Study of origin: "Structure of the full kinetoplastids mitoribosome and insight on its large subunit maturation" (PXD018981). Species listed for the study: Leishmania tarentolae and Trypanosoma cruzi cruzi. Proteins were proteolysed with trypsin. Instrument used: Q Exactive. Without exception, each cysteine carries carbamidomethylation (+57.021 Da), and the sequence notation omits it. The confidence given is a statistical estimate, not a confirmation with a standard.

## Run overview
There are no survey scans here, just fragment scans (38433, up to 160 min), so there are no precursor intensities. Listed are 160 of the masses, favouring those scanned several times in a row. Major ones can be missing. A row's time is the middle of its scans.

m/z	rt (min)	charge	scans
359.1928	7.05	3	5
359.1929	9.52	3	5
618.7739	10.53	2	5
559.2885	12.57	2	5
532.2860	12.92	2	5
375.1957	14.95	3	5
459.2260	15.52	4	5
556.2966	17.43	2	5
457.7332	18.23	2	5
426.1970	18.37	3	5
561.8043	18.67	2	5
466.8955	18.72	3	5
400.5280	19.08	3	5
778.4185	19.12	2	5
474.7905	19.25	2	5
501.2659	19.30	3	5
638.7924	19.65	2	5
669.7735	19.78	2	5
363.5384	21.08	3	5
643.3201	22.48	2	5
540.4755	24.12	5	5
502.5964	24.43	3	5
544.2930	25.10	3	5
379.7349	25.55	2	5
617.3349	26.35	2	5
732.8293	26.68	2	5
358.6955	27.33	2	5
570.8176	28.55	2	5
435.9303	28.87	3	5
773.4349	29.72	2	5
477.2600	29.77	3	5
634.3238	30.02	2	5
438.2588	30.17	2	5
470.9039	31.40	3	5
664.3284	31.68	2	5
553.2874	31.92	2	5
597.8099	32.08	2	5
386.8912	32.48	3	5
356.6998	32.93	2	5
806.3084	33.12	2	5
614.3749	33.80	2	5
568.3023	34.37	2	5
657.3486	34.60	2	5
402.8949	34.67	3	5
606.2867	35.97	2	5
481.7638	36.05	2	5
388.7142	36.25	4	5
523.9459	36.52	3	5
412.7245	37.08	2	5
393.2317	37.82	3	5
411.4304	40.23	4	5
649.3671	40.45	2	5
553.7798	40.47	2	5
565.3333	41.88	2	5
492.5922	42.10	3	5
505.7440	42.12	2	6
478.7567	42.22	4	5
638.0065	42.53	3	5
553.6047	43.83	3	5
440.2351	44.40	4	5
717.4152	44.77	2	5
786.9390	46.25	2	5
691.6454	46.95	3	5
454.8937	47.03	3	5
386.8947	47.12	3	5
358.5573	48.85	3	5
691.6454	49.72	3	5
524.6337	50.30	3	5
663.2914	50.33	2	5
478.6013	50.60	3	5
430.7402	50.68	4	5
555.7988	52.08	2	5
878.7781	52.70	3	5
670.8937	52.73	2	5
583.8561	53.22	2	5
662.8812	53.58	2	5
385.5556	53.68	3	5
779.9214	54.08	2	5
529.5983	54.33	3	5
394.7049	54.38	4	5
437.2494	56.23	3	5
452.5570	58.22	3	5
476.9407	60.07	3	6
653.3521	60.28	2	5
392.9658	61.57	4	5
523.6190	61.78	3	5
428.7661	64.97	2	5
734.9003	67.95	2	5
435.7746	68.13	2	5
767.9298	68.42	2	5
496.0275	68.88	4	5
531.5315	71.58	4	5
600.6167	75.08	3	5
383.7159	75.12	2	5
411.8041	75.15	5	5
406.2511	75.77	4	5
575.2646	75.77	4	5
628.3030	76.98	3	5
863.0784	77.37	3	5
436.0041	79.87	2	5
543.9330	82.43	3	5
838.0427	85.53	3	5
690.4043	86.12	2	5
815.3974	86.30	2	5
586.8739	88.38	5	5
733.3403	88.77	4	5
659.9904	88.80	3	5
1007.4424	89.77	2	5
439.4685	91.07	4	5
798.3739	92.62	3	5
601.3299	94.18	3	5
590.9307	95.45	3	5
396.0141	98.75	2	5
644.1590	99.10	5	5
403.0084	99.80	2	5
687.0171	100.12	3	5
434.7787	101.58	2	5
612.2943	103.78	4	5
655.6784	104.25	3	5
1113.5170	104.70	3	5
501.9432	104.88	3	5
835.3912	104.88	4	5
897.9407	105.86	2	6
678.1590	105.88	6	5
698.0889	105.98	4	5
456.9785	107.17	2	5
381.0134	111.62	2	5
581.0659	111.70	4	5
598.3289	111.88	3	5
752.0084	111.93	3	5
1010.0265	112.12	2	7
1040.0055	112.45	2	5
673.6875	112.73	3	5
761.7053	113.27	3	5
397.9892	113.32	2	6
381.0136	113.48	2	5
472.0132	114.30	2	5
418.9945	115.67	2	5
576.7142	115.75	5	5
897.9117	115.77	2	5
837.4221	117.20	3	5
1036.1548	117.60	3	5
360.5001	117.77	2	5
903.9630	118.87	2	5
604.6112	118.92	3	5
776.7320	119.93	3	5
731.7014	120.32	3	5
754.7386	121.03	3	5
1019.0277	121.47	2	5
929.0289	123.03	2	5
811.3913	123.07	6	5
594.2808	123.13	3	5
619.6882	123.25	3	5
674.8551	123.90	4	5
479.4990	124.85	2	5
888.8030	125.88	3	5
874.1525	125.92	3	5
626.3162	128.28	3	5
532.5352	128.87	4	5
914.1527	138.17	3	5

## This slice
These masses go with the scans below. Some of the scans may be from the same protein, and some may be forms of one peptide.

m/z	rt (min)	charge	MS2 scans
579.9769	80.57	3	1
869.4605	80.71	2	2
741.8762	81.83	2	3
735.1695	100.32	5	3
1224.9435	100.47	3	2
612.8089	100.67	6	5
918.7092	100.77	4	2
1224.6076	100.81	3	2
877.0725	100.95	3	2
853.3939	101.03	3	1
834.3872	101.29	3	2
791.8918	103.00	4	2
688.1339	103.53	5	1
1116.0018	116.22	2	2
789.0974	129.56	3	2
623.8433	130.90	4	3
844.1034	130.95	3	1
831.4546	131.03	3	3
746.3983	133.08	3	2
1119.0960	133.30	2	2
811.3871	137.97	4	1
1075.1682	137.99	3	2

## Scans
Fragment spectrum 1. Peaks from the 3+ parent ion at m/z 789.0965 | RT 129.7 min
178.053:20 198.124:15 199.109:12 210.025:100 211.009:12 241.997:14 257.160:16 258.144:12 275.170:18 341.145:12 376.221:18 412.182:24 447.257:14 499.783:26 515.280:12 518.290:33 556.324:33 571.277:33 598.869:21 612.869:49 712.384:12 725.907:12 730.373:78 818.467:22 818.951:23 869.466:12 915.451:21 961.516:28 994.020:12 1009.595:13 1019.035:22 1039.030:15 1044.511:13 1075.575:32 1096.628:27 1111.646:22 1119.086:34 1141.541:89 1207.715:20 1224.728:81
Fragment annotation:
1141.541 → y11
1224.728 → b11
730.373 → y7
612.869 → b11(2+)
1119.086 → y21(2+)
518.290 → y5
556.324 → b10(2+)
571.277 → y11(2+)
1075.575 → y20(2+)
961.516 → y18(2+)
499.783 → b9(2+)
412.182 → PENA internal
818.467 → b15(2+)
1111.646 → b10
1019.035 → y19(2+)
915.451 → y9
1207.715 → b11-NH3
376.221 → y3
275.170 → y2
257.160 → y2-H2O
198.124 → b2-H2O
447.257 → y4
1044.511 → y10
341.145 → PEN internal
869.466 → y16(2+)
199.109 → b2-NH3
725.907 → b13(2+)
258.144 → b5(2+)
515.280 → b5
First choice: KSLDAIVRDLLPENAPDAATQK [near certain, 99%]
From: Uncharacterized protein (ECC02_004567, A0A7J6Y765, Trypanosoma cruzi)

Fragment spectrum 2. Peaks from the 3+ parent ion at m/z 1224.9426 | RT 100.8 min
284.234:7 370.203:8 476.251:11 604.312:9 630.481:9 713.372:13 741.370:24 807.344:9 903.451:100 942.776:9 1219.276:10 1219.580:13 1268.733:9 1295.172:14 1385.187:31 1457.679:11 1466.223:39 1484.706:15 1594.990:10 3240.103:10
Fragment annotation:
903.451 → y8
1466.223 → y26(2+)
1385.187 → b24(2+)
741.370 → b6
1484.706 → y13
713.372 → a6
476.251 → b4
604.312 → b5
First choice: AYLQQHPMDTLITQPTVHITHVEDPESGRETK as its M+1 isotope [toss-up, 60%]
From: a variant or close relative of Uncharacterized protein (ECC02_004567, A0A7J6Y765, Trypanosoma cruzi), if the peptide is right

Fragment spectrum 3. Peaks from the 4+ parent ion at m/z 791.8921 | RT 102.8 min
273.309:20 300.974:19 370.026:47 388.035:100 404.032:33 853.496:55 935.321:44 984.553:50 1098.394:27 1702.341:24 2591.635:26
Fragment annotation:
853.496 → y16(2+)
984.553 → y18(2+)
935.321 → b9
1098.394 → b10
First choice: EGTNSSEDDYVFDPTLSVQKDAAIHVAKK [toss-up, 60%]
From: Uncharacterized protein (ECC02_004567, A0A7J6Y765, Trypanosoma cruzi), if the peptide is right

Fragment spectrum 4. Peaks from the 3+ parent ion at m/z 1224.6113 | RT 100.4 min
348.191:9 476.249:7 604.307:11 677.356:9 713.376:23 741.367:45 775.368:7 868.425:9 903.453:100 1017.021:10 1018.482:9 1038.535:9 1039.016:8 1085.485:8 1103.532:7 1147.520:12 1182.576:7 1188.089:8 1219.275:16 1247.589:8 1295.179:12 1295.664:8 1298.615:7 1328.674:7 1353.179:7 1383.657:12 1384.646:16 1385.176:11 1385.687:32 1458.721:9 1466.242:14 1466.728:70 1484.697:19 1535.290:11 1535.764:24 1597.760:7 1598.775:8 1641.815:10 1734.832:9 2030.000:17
Fragment annotation:
903.453 → y8
741.367 → b6
1385.687 → b24(2+) 13C
713.376 → a6
1484.697 → y13
1466.242 → y26(2+)
1383.657 → y12
1147.520 → y10
604.307 → b5
1385.176 → b24(2+)
348.191 → b3
1018.482 → y9
677.356 → y6
1734.832 → y15
1598.775 → y28(2+)
1298.615 → b11
476.249 → b4
1597.760 → y14
First choice: AYLQQHPMDTLITQPTVHITHVEDPESGRETK [very likely, 90%]
From: a variant or close relative of Uncharacterized protein (ECC02_004567, A0A7J6Y765, Trypanosoma cruzi)

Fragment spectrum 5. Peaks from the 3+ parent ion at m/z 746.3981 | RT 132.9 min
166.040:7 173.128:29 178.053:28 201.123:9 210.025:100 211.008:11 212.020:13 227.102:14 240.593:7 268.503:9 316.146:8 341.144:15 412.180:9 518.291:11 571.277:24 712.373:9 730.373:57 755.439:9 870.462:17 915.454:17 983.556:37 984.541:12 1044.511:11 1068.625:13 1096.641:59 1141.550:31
Relative to scan 1, the neutral mass is about 128.10 Da lighter. Shared peaks include scan 1's y5, y7, y9, y10, y11 and y11(2+). Shifted by that mass: that scan's b10 to 983.556 (b9 here), b11 to 1096.641 (b10 here).
Fragment annotation:
1096.641 → b10
730.373 → y7
983.556 → b9
1141.550 → y11
173.128 → a2
571.277 → y11(2+)
915.454 → y9
870.462 → b8
341.144 → PEN internal
227.102 → PE internal
1044.511 → y10
518.291 → y5
412.180 → PENA internal
201.123 → b2
755.439 → b7
712.373 → y7-H2O
316.146 → b3
First choice: SLDAIVRDLLPENAPDAATQK [near certain, 99%]
From: Uncharacterized protein (ECC02_004567, A0A7J6Y765, Trypanosoma cruzi)

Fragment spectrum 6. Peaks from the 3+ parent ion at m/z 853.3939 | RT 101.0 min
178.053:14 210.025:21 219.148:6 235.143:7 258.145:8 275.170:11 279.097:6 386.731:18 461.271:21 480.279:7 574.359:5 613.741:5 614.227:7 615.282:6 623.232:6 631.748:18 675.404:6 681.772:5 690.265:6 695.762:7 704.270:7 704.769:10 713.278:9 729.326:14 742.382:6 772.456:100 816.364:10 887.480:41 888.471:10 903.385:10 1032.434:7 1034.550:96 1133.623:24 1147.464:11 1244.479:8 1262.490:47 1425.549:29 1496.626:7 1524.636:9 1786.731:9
Fragment annotation:
772.456 → y7
1034.550 → y9
1262.490 → b13
887.480 → y8
1425.549 → b14
1133.623 → y10
461.271 → y4
386.731 → y7(2+)
631.748 → b13(2+)
729.326 → b8
275.170 → y2
1147.464 → b12
903.385 → b10
816.364 → b9
704.769 → b14-NH3(2+)
1786.731 → b17
1524.636 → b15
713.278 → b14(2+)
258.145 → y2-NH3
1244.479 → b13-H2O
704.270 → b14-H2O(2+)
1032.434 → b11
1496.626 → a15
615.282 → b7
623.232 → b13-NH3(2+)
675.404 → y6
279.097 → DY internal
574.359 → y5
First choice: GGGREGTNSSEDDYVFDPTLSVQK [near certain, 99%]
From: Uncharacterized protein (ECC02_004567, A0A7J6Y765, Trypanosoma cruzi)

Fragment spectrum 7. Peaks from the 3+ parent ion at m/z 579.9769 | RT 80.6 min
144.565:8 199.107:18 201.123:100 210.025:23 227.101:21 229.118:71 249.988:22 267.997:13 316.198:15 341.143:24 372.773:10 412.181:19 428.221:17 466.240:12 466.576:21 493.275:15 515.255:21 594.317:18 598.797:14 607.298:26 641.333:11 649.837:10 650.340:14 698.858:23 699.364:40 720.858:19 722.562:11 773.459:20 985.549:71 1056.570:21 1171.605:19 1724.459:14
Fragment annotation:
201.123 → a2
229.118 → b2
985.549 → y9
341.143 → PEN internal
698.858 → y13(2+)
227.101 → PE internal
1056.570 → y10
466.576 → y13(3+) 13C
773.459 → y7
412.181 → PENA internal
199.107 → PE-CO internal
493.275 → y9(2+)
316.198 → y5(2+)
650.340 → y12(2+)
466.240 → y13(3+)
641.333 → y12-H2O(2+)
First choice: DLLPENAPDAATQKVR [very likely, 90%]
From: Uncharacterized protein (ECC02_004567, A0A7J6Y765, Trypanosoma cruzi)

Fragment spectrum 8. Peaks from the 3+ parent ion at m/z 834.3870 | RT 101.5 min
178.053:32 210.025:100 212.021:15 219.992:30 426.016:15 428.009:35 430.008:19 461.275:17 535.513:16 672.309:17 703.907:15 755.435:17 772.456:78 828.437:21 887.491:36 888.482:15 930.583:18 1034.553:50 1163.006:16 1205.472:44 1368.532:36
Against scan 6, this peptide measures about 57.02 Da lighter. Recurring here: scan 6's y4, y7, y8 and y9. Moved by the same mass: scan 6's b8 to 672.309 (b7 here), b13 to 1205.472 (b12 here), b14 to 1368.532 (b13 here).
Fragment annotation:
772.456 → y7
1034.553 → y9
1205.472 → b12
1368.532 → b13
887.491 → y8
755.435 → y7-NH3
672.309 → b7
461.275 → y4
First choice: GGREGTNSSEDDYVFDPTLSVQK [very likely, 90%]
From: Uncharacterized protein (ECC02_004567, A0A7J6Y765, Trypanosoma cruzi)

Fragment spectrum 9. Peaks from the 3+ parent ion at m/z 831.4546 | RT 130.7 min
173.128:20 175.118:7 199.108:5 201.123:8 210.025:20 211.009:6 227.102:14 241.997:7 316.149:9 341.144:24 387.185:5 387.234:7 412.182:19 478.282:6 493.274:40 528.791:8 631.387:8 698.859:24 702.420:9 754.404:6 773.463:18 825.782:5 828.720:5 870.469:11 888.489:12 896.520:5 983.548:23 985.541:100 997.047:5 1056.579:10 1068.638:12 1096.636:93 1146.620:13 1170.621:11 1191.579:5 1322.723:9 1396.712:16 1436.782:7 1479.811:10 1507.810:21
Relative to scan 5, the neutral mass is about 255.17 Da heavier. The peaks in common include that scan's b2, b3, b8, b9 and b10. Shifted by that mass, divided by the ion's charge: that scan's y5 to 773.463 (y7 here), y7 to 985.541 (y9 here), y9 to 1170.621 (y11 here), y11 to 1396.712 (y13 here), y11(2+) to 698.859 (y13(2+) here).
Fragment annotation:
985.541 → y9
1096.636 → b10
493.274 → y9(2+)
698.859 → y13(2+)
341.144 → PEN internal
983.548 → b9
1507.810 → b14
173.128 → a2
412.182 → PENA internal
773.463 → y7
1396.712 → y13
227.102 → PE internal
1146.620 → y21(2+)
888.489 → y8
1068.638 → a10
870.469 → b8
1170.621 → y11
1479.811 → a14
1056.579 → y10
702.420 → y6
1322.723 → b12
316.149 → b3
201.123 → b2
631.387 → y5
528.791 → y10(2+)
175.118 → y1
387.234 → y7(2+)
1436.782 → b13
754.404 → b14(2+)
387.185 → b4
997.047 → y18(2+)
199.108 → PE-CO internal
825.782 → parent-NH3(3+)
First choice: SLDAIVRDLLPENAPDAATQKVR [near certain, 99%]
From: Uncharacterized protein (ECC02_004567, A0A7J6Y765, Trypanosoma cruzi)

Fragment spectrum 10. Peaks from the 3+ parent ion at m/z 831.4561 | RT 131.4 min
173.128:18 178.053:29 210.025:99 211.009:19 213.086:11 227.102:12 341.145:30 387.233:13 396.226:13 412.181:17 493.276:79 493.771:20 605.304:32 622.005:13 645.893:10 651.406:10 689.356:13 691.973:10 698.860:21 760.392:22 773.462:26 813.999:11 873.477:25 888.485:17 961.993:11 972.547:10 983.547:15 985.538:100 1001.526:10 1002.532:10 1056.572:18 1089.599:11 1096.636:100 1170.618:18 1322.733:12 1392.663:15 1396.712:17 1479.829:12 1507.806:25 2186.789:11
Same precursor as scan 9. Recurring here: that scan's y7(2+), y8, y9, y9(2+), y10, y11, y13 and y13(2+).
Fragment annotation:
1096.636 → b10
985.538 → y9
493.276 → y9(2+)
341.145 → PEN internal
773.462 → y7
1507.806 → b14
698.860 → y13(2+)
1170.618 → y11
1056.572 → y10
173.128 → a2
412.181 → PENA internal
888.485 → y8
1396.712 → y13
983.547 → b9
387.233 → y7(2+)
1322.733 → b12
227.102 → PE internal
213.086 → PD internal
First choice: SLDAIVRDLLPENAPDAATQKVR [very likely, 90%]
From: Uncharacterized protein (ECC02_004567, A0A7J6Y765, Trypanosoma cruzi)
Probable second peptide in the scan: RGDYIPGLQVDGMDVLAVQEGTR [z=3] - b5 605.304, y6 689.356, y7 760.392, y8 873.477, y9 972.547

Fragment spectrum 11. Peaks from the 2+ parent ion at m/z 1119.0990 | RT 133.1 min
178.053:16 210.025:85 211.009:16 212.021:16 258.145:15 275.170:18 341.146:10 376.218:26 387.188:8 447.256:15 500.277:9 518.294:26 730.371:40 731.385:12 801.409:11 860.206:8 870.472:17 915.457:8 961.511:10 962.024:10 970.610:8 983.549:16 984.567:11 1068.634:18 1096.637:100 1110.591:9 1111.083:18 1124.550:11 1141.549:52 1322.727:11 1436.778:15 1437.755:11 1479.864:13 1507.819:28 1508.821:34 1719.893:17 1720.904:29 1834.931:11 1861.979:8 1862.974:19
Same neutral mass as scan 5, at another charge and at about the same time. Recurring here: that scan's b8, b9, b10, y5, y7, y9 and y11.
Fragment annotation:
1096.637 → b10
1141.549 → y11
730.371 → y7
1508.821 → b14 13C
1720.904 → y16-NH3
1507.819 → b14
376.218 → y3
518.294 → y5
1111.083 → parent-NH3(2+) 13C
275.170 → y2
870.472 → b8
1719.893 → b16
983.549 → b9
1436.778 → b13
258.145 → y2-NH3
447.256 → y4
801.409 → y8
1322.727 → b12
961.511 → y18(2+)
341.146 → PEN internal
500.277 → b5
1110.591 → parent-NH3(2+)
1861.979 → b18
915.457 → y9
387.188 → b4
First choice: SLDAIVRDLLPENAPDAATQK [very likely, 90%]
From: Uncharacterized protein (ECC02_004567, A0A7J6Y765, Trypanosoma cruzi)

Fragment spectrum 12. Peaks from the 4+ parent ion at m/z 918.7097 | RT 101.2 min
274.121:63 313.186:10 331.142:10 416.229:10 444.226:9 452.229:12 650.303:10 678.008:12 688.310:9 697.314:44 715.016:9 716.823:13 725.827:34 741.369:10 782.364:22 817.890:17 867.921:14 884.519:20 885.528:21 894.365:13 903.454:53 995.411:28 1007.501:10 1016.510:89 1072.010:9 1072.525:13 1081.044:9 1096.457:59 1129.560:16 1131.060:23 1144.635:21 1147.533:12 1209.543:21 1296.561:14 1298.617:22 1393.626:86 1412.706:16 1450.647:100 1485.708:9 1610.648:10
The same neutral mass as scan 4, at another charge. The peaks in common include that scan's b6, b11, y8 and y10.
Fragment annotation:
1016.510 → y18(2+)
903.454 → y8
1131.060 → y20(2+)
1298.617 → b11
867.921 → y15(2+)
678.008 → y18(3+)
452.229 → y8(2+)
1147.533 → y10
1007.501 → y18-H2O(2+)
741.369 → b6
First choice: AYLQQHPMDTLITQPTVHITHVEDPESGRETK [toss-up, 60%]
From: a variant or close relative of Uncharacterized protein (ECC02_004567, A0A7J6Y765, Trypanosoma cruzi), if the peptide is right
Probable second peptide in the scan: AMALGPSLTTEDEMQSR [z=2] - b3 274.121, b5 444.226, y7 894.365, y8 995.411, y9 1096.457, y10 1209.543, y12 1393.626, y13 1450.647

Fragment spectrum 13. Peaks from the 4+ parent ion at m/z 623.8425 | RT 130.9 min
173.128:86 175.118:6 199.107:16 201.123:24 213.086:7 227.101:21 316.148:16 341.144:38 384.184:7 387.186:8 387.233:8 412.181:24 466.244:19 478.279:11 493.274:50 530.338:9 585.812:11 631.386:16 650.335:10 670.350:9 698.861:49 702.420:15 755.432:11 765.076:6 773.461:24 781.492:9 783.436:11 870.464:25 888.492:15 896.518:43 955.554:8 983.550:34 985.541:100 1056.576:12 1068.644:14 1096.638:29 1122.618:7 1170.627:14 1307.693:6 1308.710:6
Same neutral mass as scan 9, in a different charge state and at about the same time. Recurring here: that scan's y7, y7(2+), y8, y9, y9(2+), y10, y11 and y13(2+).
Fragment annotation:
985.541 → y9
173.128 → a2
493.274 → y9(2+)
698.861 → y13(2+)
341.144 → PEN internal
983.550 → b9
1096.638 → b10
870.464 → b8
773.461 → y7
412.181 → PENA internal
201.123 → b2
227.101 → PE internal
466.244 → y13(3+)
316.148 → b3
199.107 → PE-CO internal
631.386 → y5
702.420 → y6
888.492 → y8
1068.644 → a10
1170.627 → y11
1056.576 → y10
755.432 → b7
585.812 → y11(2+)
650.335 → y12(2+)
530.338 → y4
387.233 → y7(2+)
387.186 → b4
955.554 → a9
213.086 → PD internal
175.118 → y1
First choice: SLDAIVRDLLPENAPDAATQKVR [near certain, 99%]
From: Uncharacterized protein (ECC02_004567, A0A7J6Y765, Trypanosoma cruzi)

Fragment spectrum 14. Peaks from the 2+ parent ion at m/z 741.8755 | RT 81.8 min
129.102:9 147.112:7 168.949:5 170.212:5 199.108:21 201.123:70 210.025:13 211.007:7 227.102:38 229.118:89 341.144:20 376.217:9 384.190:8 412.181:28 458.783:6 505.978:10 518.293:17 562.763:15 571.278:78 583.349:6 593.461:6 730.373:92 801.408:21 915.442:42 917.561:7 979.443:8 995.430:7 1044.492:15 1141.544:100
Against scan 7, the neutral mass is about 255.17 Da lighter. Recurring here: scan 7's b2. Shifted by that mass, divided by the ion's charge: scan 7's y7 to 518.293 (y5 here), y9 to 730.373 (y7 here), y10 to 801.408 (y8 here), y13(2+) to 571.278 (y11(2+) here).
Fragment annotation:
1141.544 → y11
730.373 → y7
229.118 → b2
571.278 → y11(2+)
201.123 → a2
915.442 → y9
227.102 → PE internal
412.181 → PENA internal
801.408 → y8
199.108 → PE-CO internal
341.144 → PEN internal
518.293 → y5
1044.492 → y10
562.763 → y11-NH3(2+)
129.102 → y1-H2O
376.217 → y3
147.112 → y1
First choice: DLLPENAPDAATQK [near certain, 99%]
From: Uncharacterized protein (ECC02_004567, A0A7J6Y765, Trypanosoma cruzi)

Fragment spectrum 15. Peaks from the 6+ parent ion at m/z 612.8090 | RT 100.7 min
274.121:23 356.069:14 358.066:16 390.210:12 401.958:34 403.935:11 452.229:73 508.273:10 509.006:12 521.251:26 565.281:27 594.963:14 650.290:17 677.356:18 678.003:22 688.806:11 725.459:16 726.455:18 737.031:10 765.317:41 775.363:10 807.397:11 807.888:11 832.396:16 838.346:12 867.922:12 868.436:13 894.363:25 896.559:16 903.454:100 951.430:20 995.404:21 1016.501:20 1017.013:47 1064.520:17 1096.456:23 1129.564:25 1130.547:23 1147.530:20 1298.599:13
Same neutral mass as scan 4, in a different charge state and at about the same time. Recurring here: scan 4's b11, y6, y8 and y10.
Fragment annotation:
903.454 → y8
452.229 → y8(2+)
678.003 → y18(3+)
1147.530 → y10
1016.501 → y18(2+)
677.356 → y6
1298.599 → b11
867.922 → y15(2+)
First choice: AYLQQHPMDTLITQPTVHITHVEDPESGRETK [toss-up, 60%]
From: a variant or close relative of Uncharacterized protein (ECC02_004567, A0A7J6Y765, Trypanosoma cruzi), if the peptide is right

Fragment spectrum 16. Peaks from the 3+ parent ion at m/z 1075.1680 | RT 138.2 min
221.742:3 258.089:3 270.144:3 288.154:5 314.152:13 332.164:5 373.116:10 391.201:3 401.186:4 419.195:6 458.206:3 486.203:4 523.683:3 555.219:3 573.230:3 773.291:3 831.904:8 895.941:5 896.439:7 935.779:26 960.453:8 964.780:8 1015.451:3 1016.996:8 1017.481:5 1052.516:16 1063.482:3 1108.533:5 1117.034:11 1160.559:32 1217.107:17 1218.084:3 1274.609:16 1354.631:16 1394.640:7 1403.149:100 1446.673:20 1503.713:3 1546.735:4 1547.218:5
Fragment annotation:
1403.149 → y24(2+)
1160.559 → y20(2+)
1446.673 → y25(2+)
1217.107 → y21(2+)
1354.631 → y23(2+)
1052.516 → y18(2+)
1274.609 → y22(2+)
314.152 → b3-H2O
1117.034 → y19(2+)
373.116 → PCD internal
964.780 → y25(3+)
960.453 → y16(2+)
831.904 → y14(2+)
1016.996 → y17(2+)
1394.640 → y24-NH3(2+)
896.439 → y15(2+) 13C
419.195 → b4
895.941 → y15(2+)
332.164 → b3
288.154 → SLS internal
1108.533 → y19-NH3(2+)
401.186 → b4-H2O
486.203 → PCDL internal
1546.735 → y27(2+)
773.291 → b7-H2O
270.144 → SLS-H2O internal
258.089 → PC internal
573.230 → PCDLS internal
391.201 → a4
458.206 → LSPC internal
First choice: MSLSPCDLSEALEQAQEREMNLVQMGTR [very likely, 90%]
From: Uncharacterized protein (ECC02_004567, A0A7J6Y765, Trypanosoma cruzi)

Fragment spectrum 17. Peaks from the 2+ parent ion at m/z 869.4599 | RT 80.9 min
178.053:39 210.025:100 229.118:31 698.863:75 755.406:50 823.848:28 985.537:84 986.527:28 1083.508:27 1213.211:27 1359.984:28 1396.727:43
The same neutral mass as scan 7, at another charge and at about the same time. Shared peaks include that scan's b2, y9 and y13(2+).
Fragment annotation:
985.537 → y9
698.863 → y13(2+)
755.406 → y14(2+)
1396.727 → y13
229.118 → b2
First choice: DLLPENAPDAATQKVR [toss-up, 60%]
From: Uncharacterized protein (ECC02_004567, A0A7J6Y765, Trypanosoma cruzi), if the peptide is right

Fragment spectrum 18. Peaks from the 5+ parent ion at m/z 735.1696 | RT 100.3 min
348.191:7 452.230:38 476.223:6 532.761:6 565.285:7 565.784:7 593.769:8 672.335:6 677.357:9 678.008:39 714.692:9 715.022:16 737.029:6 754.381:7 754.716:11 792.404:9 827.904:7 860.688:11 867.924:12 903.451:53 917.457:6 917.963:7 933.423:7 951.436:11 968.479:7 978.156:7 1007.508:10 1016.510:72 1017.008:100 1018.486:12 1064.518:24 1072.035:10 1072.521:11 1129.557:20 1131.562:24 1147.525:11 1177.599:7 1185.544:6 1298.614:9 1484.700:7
Same neutral mass as scan 4, in a different charge state and at about the same time. Recurring here: scan 4's b3, b11, y6, y8, y9, y10 and y13.
Fragment annotation:
1017.008 → y18(2+) 13C
1016.510 → y18(2+)
903.451 → y8
678.008 → y18(3+)
452.230 → y8(2+)
1018.486 → y9
867.924 → y15(2+)
754.716 → y20(3+) 13C
1147.525 → y10
1072.035 → y19-NH3(2+)
1007.508 → y18-H2O(2+)
1298.614 → b11
677.357 → y6
917.963 → y16(2+) 13C
754.381 → y20(3+)
348.191 → b3
1484.700 → y13
1185.544 → b10
917.457 → y16(2+)
First choice: AYLQQHPMDTLITQPTVHITHVEDPESGRETK [very likely, 90%]
From: a variant or close relative of Uncharacterized protein (ECC02_004567, A0A7J6Y765, Trypanosoma cruzi)

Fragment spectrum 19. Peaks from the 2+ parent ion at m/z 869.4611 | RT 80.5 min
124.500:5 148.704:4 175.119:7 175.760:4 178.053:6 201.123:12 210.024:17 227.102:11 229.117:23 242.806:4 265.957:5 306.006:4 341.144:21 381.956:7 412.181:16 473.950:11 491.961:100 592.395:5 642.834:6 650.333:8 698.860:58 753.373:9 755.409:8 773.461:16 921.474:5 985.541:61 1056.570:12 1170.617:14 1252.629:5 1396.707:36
The same neutral mass as scan 7, at another charge and at about the same time. Recurring here: scan 7's b2, y7, y9, y10, y12(2+) and y13(2+).
Fragment annotation:
985.541 → y9
698.860 → y13(2+)
1396.707 → y13
229.117 → b2
341.144 → PEN internal
773.461 → y7
412.181 → PENA internal
1170.617 → y11
201.123 → a2
1056.570 → y10
227.102 → PE internal
753.373 → b7
650.333 → y12(2+)
755.409 → y14(2+)
175.119 → y1
First choice: DLLPENAPDAATQKVR [near certain, 99%]
From: Uncharacterized protein (ECC02_004567, A0A7J6Y765, Trypanosoma cruzi)

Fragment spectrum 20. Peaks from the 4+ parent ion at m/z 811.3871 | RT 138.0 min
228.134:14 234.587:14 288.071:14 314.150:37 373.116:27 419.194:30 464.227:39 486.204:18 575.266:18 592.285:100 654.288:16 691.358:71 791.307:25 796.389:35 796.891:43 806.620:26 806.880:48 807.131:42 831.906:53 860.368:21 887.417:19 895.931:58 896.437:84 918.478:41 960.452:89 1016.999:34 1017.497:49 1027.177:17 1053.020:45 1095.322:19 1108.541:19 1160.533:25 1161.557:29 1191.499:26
Fragment annotation:
592.285 → y5
960.452 → y16(2+)
896.437 → y15(2+) 13C
691.358 → y6
895.931 → y15(2+)
831.906 → y14(2+)
1017.497 → y17(2+) 13C
796.891 → y13(2+) 13C
918.478 → y8
464.227 → y4
796.389 → y13(2+)
1016.999 → y17(2+)
373.116 → PCD internal
887.417 → y15-NH3(2+)
575.266 → y5-NH3
486.204 → PCDL internal
228.134 → NL internal
First choice: M(ox)SLSPCDLSEALEQAQEREMNLVQMGTR as its M+3 isotope [likely, 75%]; MSLSP(ox)CDLSEALEQAQEREMNLVQMGTR as its M+3 isotope [long shot, 10%]
The fragments leave the site open.
From: Uncharacterized protein (ECC02_004567, A0A7J6Y765, Trypanosoma cruzi)

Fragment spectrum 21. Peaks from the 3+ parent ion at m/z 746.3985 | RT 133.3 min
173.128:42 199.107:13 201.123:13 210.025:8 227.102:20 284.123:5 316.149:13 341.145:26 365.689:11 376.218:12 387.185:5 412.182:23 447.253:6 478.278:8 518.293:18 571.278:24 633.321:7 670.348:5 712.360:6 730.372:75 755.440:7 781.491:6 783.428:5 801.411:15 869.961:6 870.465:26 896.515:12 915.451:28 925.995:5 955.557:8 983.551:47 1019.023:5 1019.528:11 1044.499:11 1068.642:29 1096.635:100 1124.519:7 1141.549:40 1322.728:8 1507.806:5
Same precursor as scan 5 and at about the same time. The peaks in common include that scan's b9, b10, y5, y7, y9, y10, y11 and y11(2+).
Fragment annotation:
1096.635 → b10
730.372 → y7
983.551 → b9
173.128 → a2
1141.549 → y11
1068.642 → a10
915.451 → y9
870.465 → b8
341.145 → PEN internal
571.278 → y11(2+)
412.182 → PENA internal
227.102 → PE internal
518.293 → y5
801.411 → y8
199.107 → PE-CO internal
201.123 → b2
316.149 → b3
376.218 → y3
1044.499 → y10
365.689 → y7(2+)
1019.528 → y19(2+) 13C
955.557 → a9
1322.728 → b12
755.440 → b7
1124.519 → y11-NH3
633.321 → y6
447.253 → y4
712.360 → y7-H2O
1019.023 → y19(2+)
1507.806 → b14
284.123 → APD internal
925.995 → y17(2+)
387.185 → b4
First choice: SLDAIVRDLLPENAPDAATQK [near certain, 99%]
From: Uncharacterized protein (ECC02_004567, A0A7J6Y765, Trypanosoma cruzi)

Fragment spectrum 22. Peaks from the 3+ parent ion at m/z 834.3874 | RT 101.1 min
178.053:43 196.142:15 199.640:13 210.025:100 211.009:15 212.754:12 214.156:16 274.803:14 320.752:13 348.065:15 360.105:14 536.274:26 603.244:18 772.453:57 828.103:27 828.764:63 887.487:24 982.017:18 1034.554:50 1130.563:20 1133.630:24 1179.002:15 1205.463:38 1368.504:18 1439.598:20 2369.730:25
The same precursor as scan 8 and at about the same time. Shared peaks include scan 8's b12, b13, y7, y8 and y9.
Fragment annotation:
772.453 → y7
1034.554 → y9
1205.463 → b12
1133.630 → y10
887.487 → y8
603.244 → b12(2+)
1368.504 → b13
360.105 → EDD internal
First choice: GGREGTNSSEDDYVFDPTLSVQK [toss-up, 60%]
From: Uncharacterized protein (ECC02_004567, A0A7J6Y765, Trypanosoma cruzi), if the peptide is right

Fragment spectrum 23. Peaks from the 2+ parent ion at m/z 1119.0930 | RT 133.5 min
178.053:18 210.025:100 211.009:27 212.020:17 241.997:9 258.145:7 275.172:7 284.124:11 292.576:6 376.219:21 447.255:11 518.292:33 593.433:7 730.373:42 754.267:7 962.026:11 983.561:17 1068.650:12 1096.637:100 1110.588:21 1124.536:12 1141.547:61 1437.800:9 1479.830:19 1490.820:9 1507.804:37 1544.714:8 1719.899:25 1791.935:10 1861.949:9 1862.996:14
Same neutral mass as scan 5, in a different charge state. Shared peaks include that scan's b9, b10, y5, y7 and y11.
Fragment annotation:
1096.637 → b10
1141.547 → y11
730.373 → y7
1507.804 → b14
518.292 → y5
1719.899 → b16
376.219 → y3
1110.588 → parent-NH3(2+)
983.561 → b9
1124.536 → y11-NH3
284.124 → APD internal
447.255 → y4
1861.949 → b18
258.145 → y2-NH3
275.172 → y2
First choice: SLDAIVRDLLPENAPDAATQK [very likely, 90%]
From: Uncharacterized protein (ECC02_004567, A0A7J6Y765, Trypanosoma cruzi)

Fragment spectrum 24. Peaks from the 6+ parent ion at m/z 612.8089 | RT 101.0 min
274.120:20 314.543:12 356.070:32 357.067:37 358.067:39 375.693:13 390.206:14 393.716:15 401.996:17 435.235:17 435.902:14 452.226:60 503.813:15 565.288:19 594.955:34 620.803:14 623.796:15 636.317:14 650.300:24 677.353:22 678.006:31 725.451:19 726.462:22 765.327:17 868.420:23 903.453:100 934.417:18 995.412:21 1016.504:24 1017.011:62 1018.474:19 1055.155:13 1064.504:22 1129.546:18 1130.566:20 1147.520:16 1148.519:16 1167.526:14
Same neutral mass as scan 18, at another charge. Shared peaks include scan 18's y6, y8, y8(2+), y9, y10, y18(2+) and y18(3+).
Fragment annotation:
903.453 → y8
452.226 → y8(2+)
678.006 → y18(3+)
1016.504 → y18(2+)
677.353 → y6
1018.474 → y9
435.235 → PTVH internal
1148.519 → y10 13C
1147.520 → y10
623.796 → y11(2+)
1167.526 → b10-H2O
First choice: AYLQQHPMDTLITQPTVHITHVEDPESGRETK [toss-up, 60%]
From: a variant or close relative of Uncharacterized protein (ECC02_004567, A0A7J6Y765, Trypanosoma cruzi), if the peptide is right

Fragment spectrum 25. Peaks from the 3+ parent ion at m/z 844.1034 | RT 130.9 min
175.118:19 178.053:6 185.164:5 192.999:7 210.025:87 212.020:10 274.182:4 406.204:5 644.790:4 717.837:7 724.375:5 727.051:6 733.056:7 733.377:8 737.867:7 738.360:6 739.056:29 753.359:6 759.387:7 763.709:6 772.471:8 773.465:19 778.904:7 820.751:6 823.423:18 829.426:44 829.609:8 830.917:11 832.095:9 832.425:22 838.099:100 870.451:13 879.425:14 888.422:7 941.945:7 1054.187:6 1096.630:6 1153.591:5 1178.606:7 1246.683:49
Fragment annotation:
838.099 → parent-H2O(3+)
739.056 → y20(3+)
773.465 → y7
175.118 → y1
879.425 → b16(2+)
870.451 → b8
830.917 → y15(2+)
1178.606 → b22(2+)
717.837 → y13(2+)
737.867 → b13(2+)
888.422 → y16(2+)
941.945 → b18-NH3(2+)
1096.630 → b10
1153.591 → y11-NH3
274.182 → y2
First choice: SLDAIVRDLLPENAPDAATQKVR and a calcium ion in place of two protons (+37.947 Da), position not fixed by the fragments [toss-up, 40%]
From: Uncharacterized protein (ECC02_004567, A0A7J6Y765, Trypanosoma cruzi), if the peptide is right

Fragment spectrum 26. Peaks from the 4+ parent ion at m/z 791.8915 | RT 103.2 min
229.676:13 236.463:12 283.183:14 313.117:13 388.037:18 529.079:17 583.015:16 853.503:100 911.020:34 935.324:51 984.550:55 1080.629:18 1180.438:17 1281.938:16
Fragment annotation:
853.503 → y16(2+)
984.550 → y18(2+)
935.324 → b9
911.020 → y17(2+)
1180.438 → b11-NH3
First choice: EGTNSSEDDYVFDPTLSVQKDAAIHVAKK [toss-up, 60%]
From: Uncharacterized protein (ECC02_004567, A0A7J6Y765, Trypanosoma cruzi), if the peptide is right

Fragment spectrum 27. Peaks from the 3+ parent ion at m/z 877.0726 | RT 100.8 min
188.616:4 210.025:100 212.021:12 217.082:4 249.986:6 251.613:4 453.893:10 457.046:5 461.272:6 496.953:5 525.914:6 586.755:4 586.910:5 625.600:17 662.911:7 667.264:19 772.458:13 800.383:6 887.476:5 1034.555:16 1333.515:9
Relative to scan 6, this peptide measures about 71.04 Da heavier. Recurring here: scan 6's y4, y7, y8 and y9. Shifted by that mass, divided by the ion's charge: that scan's b13 to 1333.515 (b14 here), b13(2+) to 667.264 (b14(2+) here).
Fragment annotation:
667.264 → b14(2+)
1034.555 → y9
772.458 → y7
1333.515 → b14
461.272 → y4
887.476 → y8
First choice: AGGGREGTNSSEDDYVFDPTLSVQK [toss-up, 60%]
From: Uncharacterized protein (ECC02_004567, A0A7J6Y765, Trypanosoma cruzi), if the peptide is right

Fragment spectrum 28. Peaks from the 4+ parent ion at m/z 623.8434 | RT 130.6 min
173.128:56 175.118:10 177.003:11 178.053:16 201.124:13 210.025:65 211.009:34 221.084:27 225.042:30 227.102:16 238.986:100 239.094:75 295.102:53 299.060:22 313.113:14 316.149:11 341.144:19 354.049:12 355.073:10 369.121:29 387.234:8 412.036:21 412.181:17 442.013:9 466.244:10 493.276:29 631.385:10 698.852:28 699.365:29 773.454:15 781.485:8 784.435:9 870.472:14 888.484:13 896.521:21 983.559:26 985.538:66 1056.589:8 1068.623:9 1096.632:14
The same neutral mass as scan 10, in a different charge state. Recurring here: that scan's b10, y7, y7(2+), y8, y9, y9(2+), y10 and y13(2+).
Fragment annotation:
985.538 → y9
173.128 → a2
493.276 → y9(2+)
698.852 → y13(2+)
983.559 → b9
341.144 → PEN internal
412.181 → PENA internal
773.454 → y7
1096.632 → b10
870.472 → b8
888.484 → y8
201.124 → b2
316.149 → b3
466.244 → y13(3+)
631.385 → y5
175.118 → y1
387.234 → y7(2+)
1056.589 → y10
First choice: SLDAIVRDLLPENAPDAATQKVR [near certain, 99%]
From: Uncharacterized protein (ECC02_004567, A0A7J6Y765, Trypanosoma cruzi)

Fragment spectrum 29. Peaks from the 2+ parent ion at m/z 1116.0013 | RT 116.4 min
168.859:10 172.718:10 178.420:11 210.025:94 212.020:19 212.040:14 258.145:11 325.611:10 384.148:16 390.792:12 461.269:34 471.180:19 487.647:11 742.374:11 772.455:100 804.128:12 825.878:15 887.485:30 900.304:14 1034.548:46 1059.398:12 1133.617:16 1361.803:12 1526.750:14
Compared with scan 8, the neutral mass is about 270.15 Da lighter. The peaks in common include that scan's y4, y7, y8 and y9.
Fragment annotation:
772.455 → y7
1034.548 → y9
461.269 → y4
887.485 → y8
471.180 → b5-H2O
384.148 → b4-H2O
1133.617 → y10
1526.750 → y13
258.145 → y2-NH3
First choice: EGTNSSEDDYVFDPTLSVQK [very likely, 90%]
From: Uncharacterized protein (ECC02_004567, A0A7J6Y765, Trypanosoma cruzi)

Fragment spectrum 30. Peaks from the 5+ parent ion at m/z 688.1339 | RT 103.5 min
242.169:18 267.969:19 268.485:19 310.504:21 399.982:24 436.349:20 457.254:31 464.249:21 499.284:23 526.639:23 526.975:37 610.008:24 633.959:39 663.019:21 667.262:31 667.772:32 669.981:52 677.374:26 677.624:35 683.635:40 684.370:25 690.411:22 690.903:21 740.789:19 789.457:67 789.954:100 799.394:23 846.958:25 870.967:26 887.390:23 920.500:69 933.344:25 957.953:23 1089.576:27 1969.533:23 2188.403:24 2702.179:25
Fragment annotation:
789.954 → y15(2+) 13C
920.500 → y17(2+)
789.457 → y15(2+)
526.975 → y15(3+) 13C
667.262 → b14(2+)
846.958 → y16(2+)
887.390 → b10
526.639 → y15(3+)
690.411 → y13(2+)
First choice: AGGGREGTNSSEDDYVFDPTLSVQKDAAIHVAK as its M+2 isotope [toss-up, 55%]
From: Uncharacterized protein (ECC02_004567, A0A7J6Y765, Trypanosoma cruzi), if the peptide is right

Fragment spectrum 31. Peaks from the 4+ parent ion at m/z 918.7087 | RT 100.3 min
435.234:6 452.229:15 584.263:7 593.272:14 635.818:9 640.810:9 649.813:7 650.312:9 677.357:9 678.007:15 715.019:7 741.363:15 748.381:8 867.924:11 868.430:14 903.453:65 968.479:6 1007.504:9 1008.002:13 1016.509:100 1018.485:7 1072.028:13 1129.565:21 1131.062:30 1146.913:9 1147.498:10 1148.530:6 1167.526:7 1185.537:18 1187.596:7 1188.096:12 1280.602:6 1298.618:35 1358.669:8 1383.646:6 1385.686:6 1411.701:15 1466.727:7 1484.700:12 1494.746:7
The same neutral mass as scan 18, at another charge and at about the same time. The peaks in common include that scan's y6, y8, y8(2+), y9, y13, y15(2+), y18(2+) and y18(3+).
Fragment annotation:
1016.509 → y18(2+)
903.453 → y8
1298.618 → b11
1131.062 → y20(2+)
1185.537 → b10
1411.701 → b12
678.007 → y18(3+)
741.363 → b6
452.229 → y8(2+)
868.430 → y15(2+) 13C
593.272 → b10(2+)
1072.028 → y19-NH3(2+)
1008.002 → y18-NH3(2+)
1188.096 → y21(2+) 13C
1484.700 → y13
867.924 → y15(2+)
677.357 → y6
650.312 → b11(2+) 13C
640.810 → b11-H2O(2+)
1007.504 → y18-H2O(2+)
1494.746 → b13-H2O
584.263 → b10-H2O(2+)
1187.596 → y21(2+)
1018.485 → y9
649.813 → b11(2+)
1167.526 → b10-H2O
1280.602 → b11-H2O
435.234 → PTVH internal
1383.646 → y12
First choice: AYLQQHPMDTLITQPTVHITHVEDPESGRETK [very likely, 90%]
From: a variant or close relative of Uncharacterized protein (ECC02_004567, A0A7J6Y765, Trypanosoma cruzi)

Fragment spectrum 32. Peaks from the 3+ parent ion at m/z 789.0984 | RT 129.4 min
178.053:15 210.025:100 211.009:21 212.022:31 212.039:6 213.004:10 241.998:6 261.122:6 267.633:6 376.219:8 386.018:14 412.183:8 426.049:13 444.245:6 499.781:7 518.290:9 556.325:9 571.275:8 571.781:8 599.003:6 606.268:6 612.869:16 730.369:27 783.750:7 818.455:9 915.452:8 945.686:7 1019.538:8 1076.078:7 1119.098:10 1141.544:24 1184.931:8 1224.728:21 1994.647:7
Same precursor as scan 1 and at about the same time. The peaks in common include that scan's b15(2+), y3, y5, y7, y9, y11, y11(2+) and y21(2+).
Fragment annotation:
730.369 → y7
1141.544 → y11
1224.728 → b11
612.869 → b11(2+)
1119.098 → y21(2+)
518.290 → y5
556.325 → b10(2+)
818.455 → b15(2+)
915.452 → y9
376.219 → y3
412.183 → PENA internal
571.781 → y11(2+) 13C
571.275 → y11(2+)
499.781 → b9(2+)
444.245 → b4
First choice: KSLDAIVRDLLPENAPDAATQK [very likely, 90%]
From: Uncharacterized protein (ECC02_004567, A0A7J6Y765, Trypanosoma cruzi)

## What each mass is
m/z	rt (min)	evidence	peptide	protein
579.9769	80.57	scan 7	DLLPENAPDAATQKVR	Uncharacterized protein (A0A7J6Y765)
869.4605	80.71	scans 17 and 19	DLLPENAPDAATQKVR	Uncharacterized protein (A0A7J6Y765)
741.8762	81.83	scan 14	DLLPENAPDAATQK	Uncharacterized protein (A0A7J6Y765)
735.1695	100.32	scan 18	AYLQQHPMDTLITQPTVHITHVEDPESGRETK	a variant or close relative of Uncharacterized protein (A0A7J6Y765)
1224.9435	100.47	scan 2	AYLQQHPMDTLITQPTVHITHVEDPESGRETK as its M+1 isotope (uncertain)	a variant or close relative of Uncharacterized protein (A0A7J6Y765), if the peptide is right
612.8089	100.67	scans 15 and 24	AYLQQHPMDTLITQPTVHITHVEDPESGRETK (uncertain)	a variant or close relative of Uncharacterized protein (A0A7J6Y765), if the peptide is right
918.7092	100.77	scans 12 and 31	AYLQQHPMDTLITQPTVHITHVEDPESGRETK	a variant or close relative of Uncharacterized protein (A0A7J6Y765)
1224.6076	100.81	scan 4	AYLQQHPMDTLITQPTVHITHVEDPESGRETK	a variant or close relative of Uncharacterized protein (A0A7J6Y765)
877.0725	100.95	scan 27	AGGGREGTNSSEDDYVFDPTLSVQK (uncertain)	Uncharacterized protein (A0A7J6Y765), if the peptide is right
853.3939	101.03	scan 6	GGGREGTNSSEDDYVFDPTLSVQK	Uncharacterized protein (A0A7J6Y765)
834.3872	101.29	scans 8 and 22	GGREGTNSSEDDYVFDPTLSVQK	Uncharacterized protein (A0A7J6Y765)
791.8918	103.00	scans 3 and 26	EGTNSSEDDYVFDPTLSVQKDAAIHVAKK (uncertain)	Uncharacterized protein (A0A7J6Y765), if the peptide is right
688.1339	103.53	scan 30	AGGGREGTNSSEDDYVFDPTLSVQKDAAIHVAK as its M+2 isotope (uncertain)	Uncharacterized protein (A0A7J6Y765), if the peptide is right
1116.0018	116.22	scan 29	EGTNSSEDDYVFDPTLSVQK	Uncharacterized protein (A0A7J6Y765)
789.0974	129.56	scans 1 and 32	KSLDAIVRDLLPENAPDAATQK	Uncharacterized protein (A0A7J6Y765)
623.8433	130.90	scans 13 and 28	SLDAIVRDLLPENAPDAATQKVR	Uncharacterized protein (A0A7J6Y765)
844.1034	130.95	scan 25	SLDAIVRDLLPENAPDAATQKVR and a calcium ion in place of two protons (+37.947 Da), position not fixed by the fragments (only a guess)	Uncharacterized protein (A0A7J6Y765), if the peptide is right
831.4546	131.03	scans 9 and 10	SLDAIVRDLLPENAPDAATQKVR	Uncharacterized protein (A0A7J6Y765)
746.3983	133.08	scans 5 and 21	SLDAIVRDLLPENAPDAATQK	Uncharacterized protein (A0A7J6Y765)
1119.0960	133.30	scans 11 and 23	SLDAIVRDLLPENAPDAATQK	Uncharacterized protein (A0A7J6Y765)
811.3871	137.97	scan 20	M(ox)SLSPCDLSEALEQAQEREMNLVQMGTR as its M+3 isotope (site uncertain)	Uncharacterized protein (A0A7J6Y765)
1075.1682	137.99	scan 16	MSLSPCDLSEALEQAQEREMNLVQMGTR	Uncharacterized protein (A0A7J6Y765)

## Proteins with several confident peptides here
- Scans 1, 4, 5, 6, 7, 8, 9, 10, 11, 13, 14, 16, 18, 19, 20, 21, 23, 28, 29, 31 and 32: 10 peptides of Uncharacterized protein (ECC02_004567, A0A7J6Y765, Trypanosoma cruzi) or of its close relatives. Scans 2, 3, 12, 15, 17, 22, 24, 25, 26, 27 and 30 may belong here too.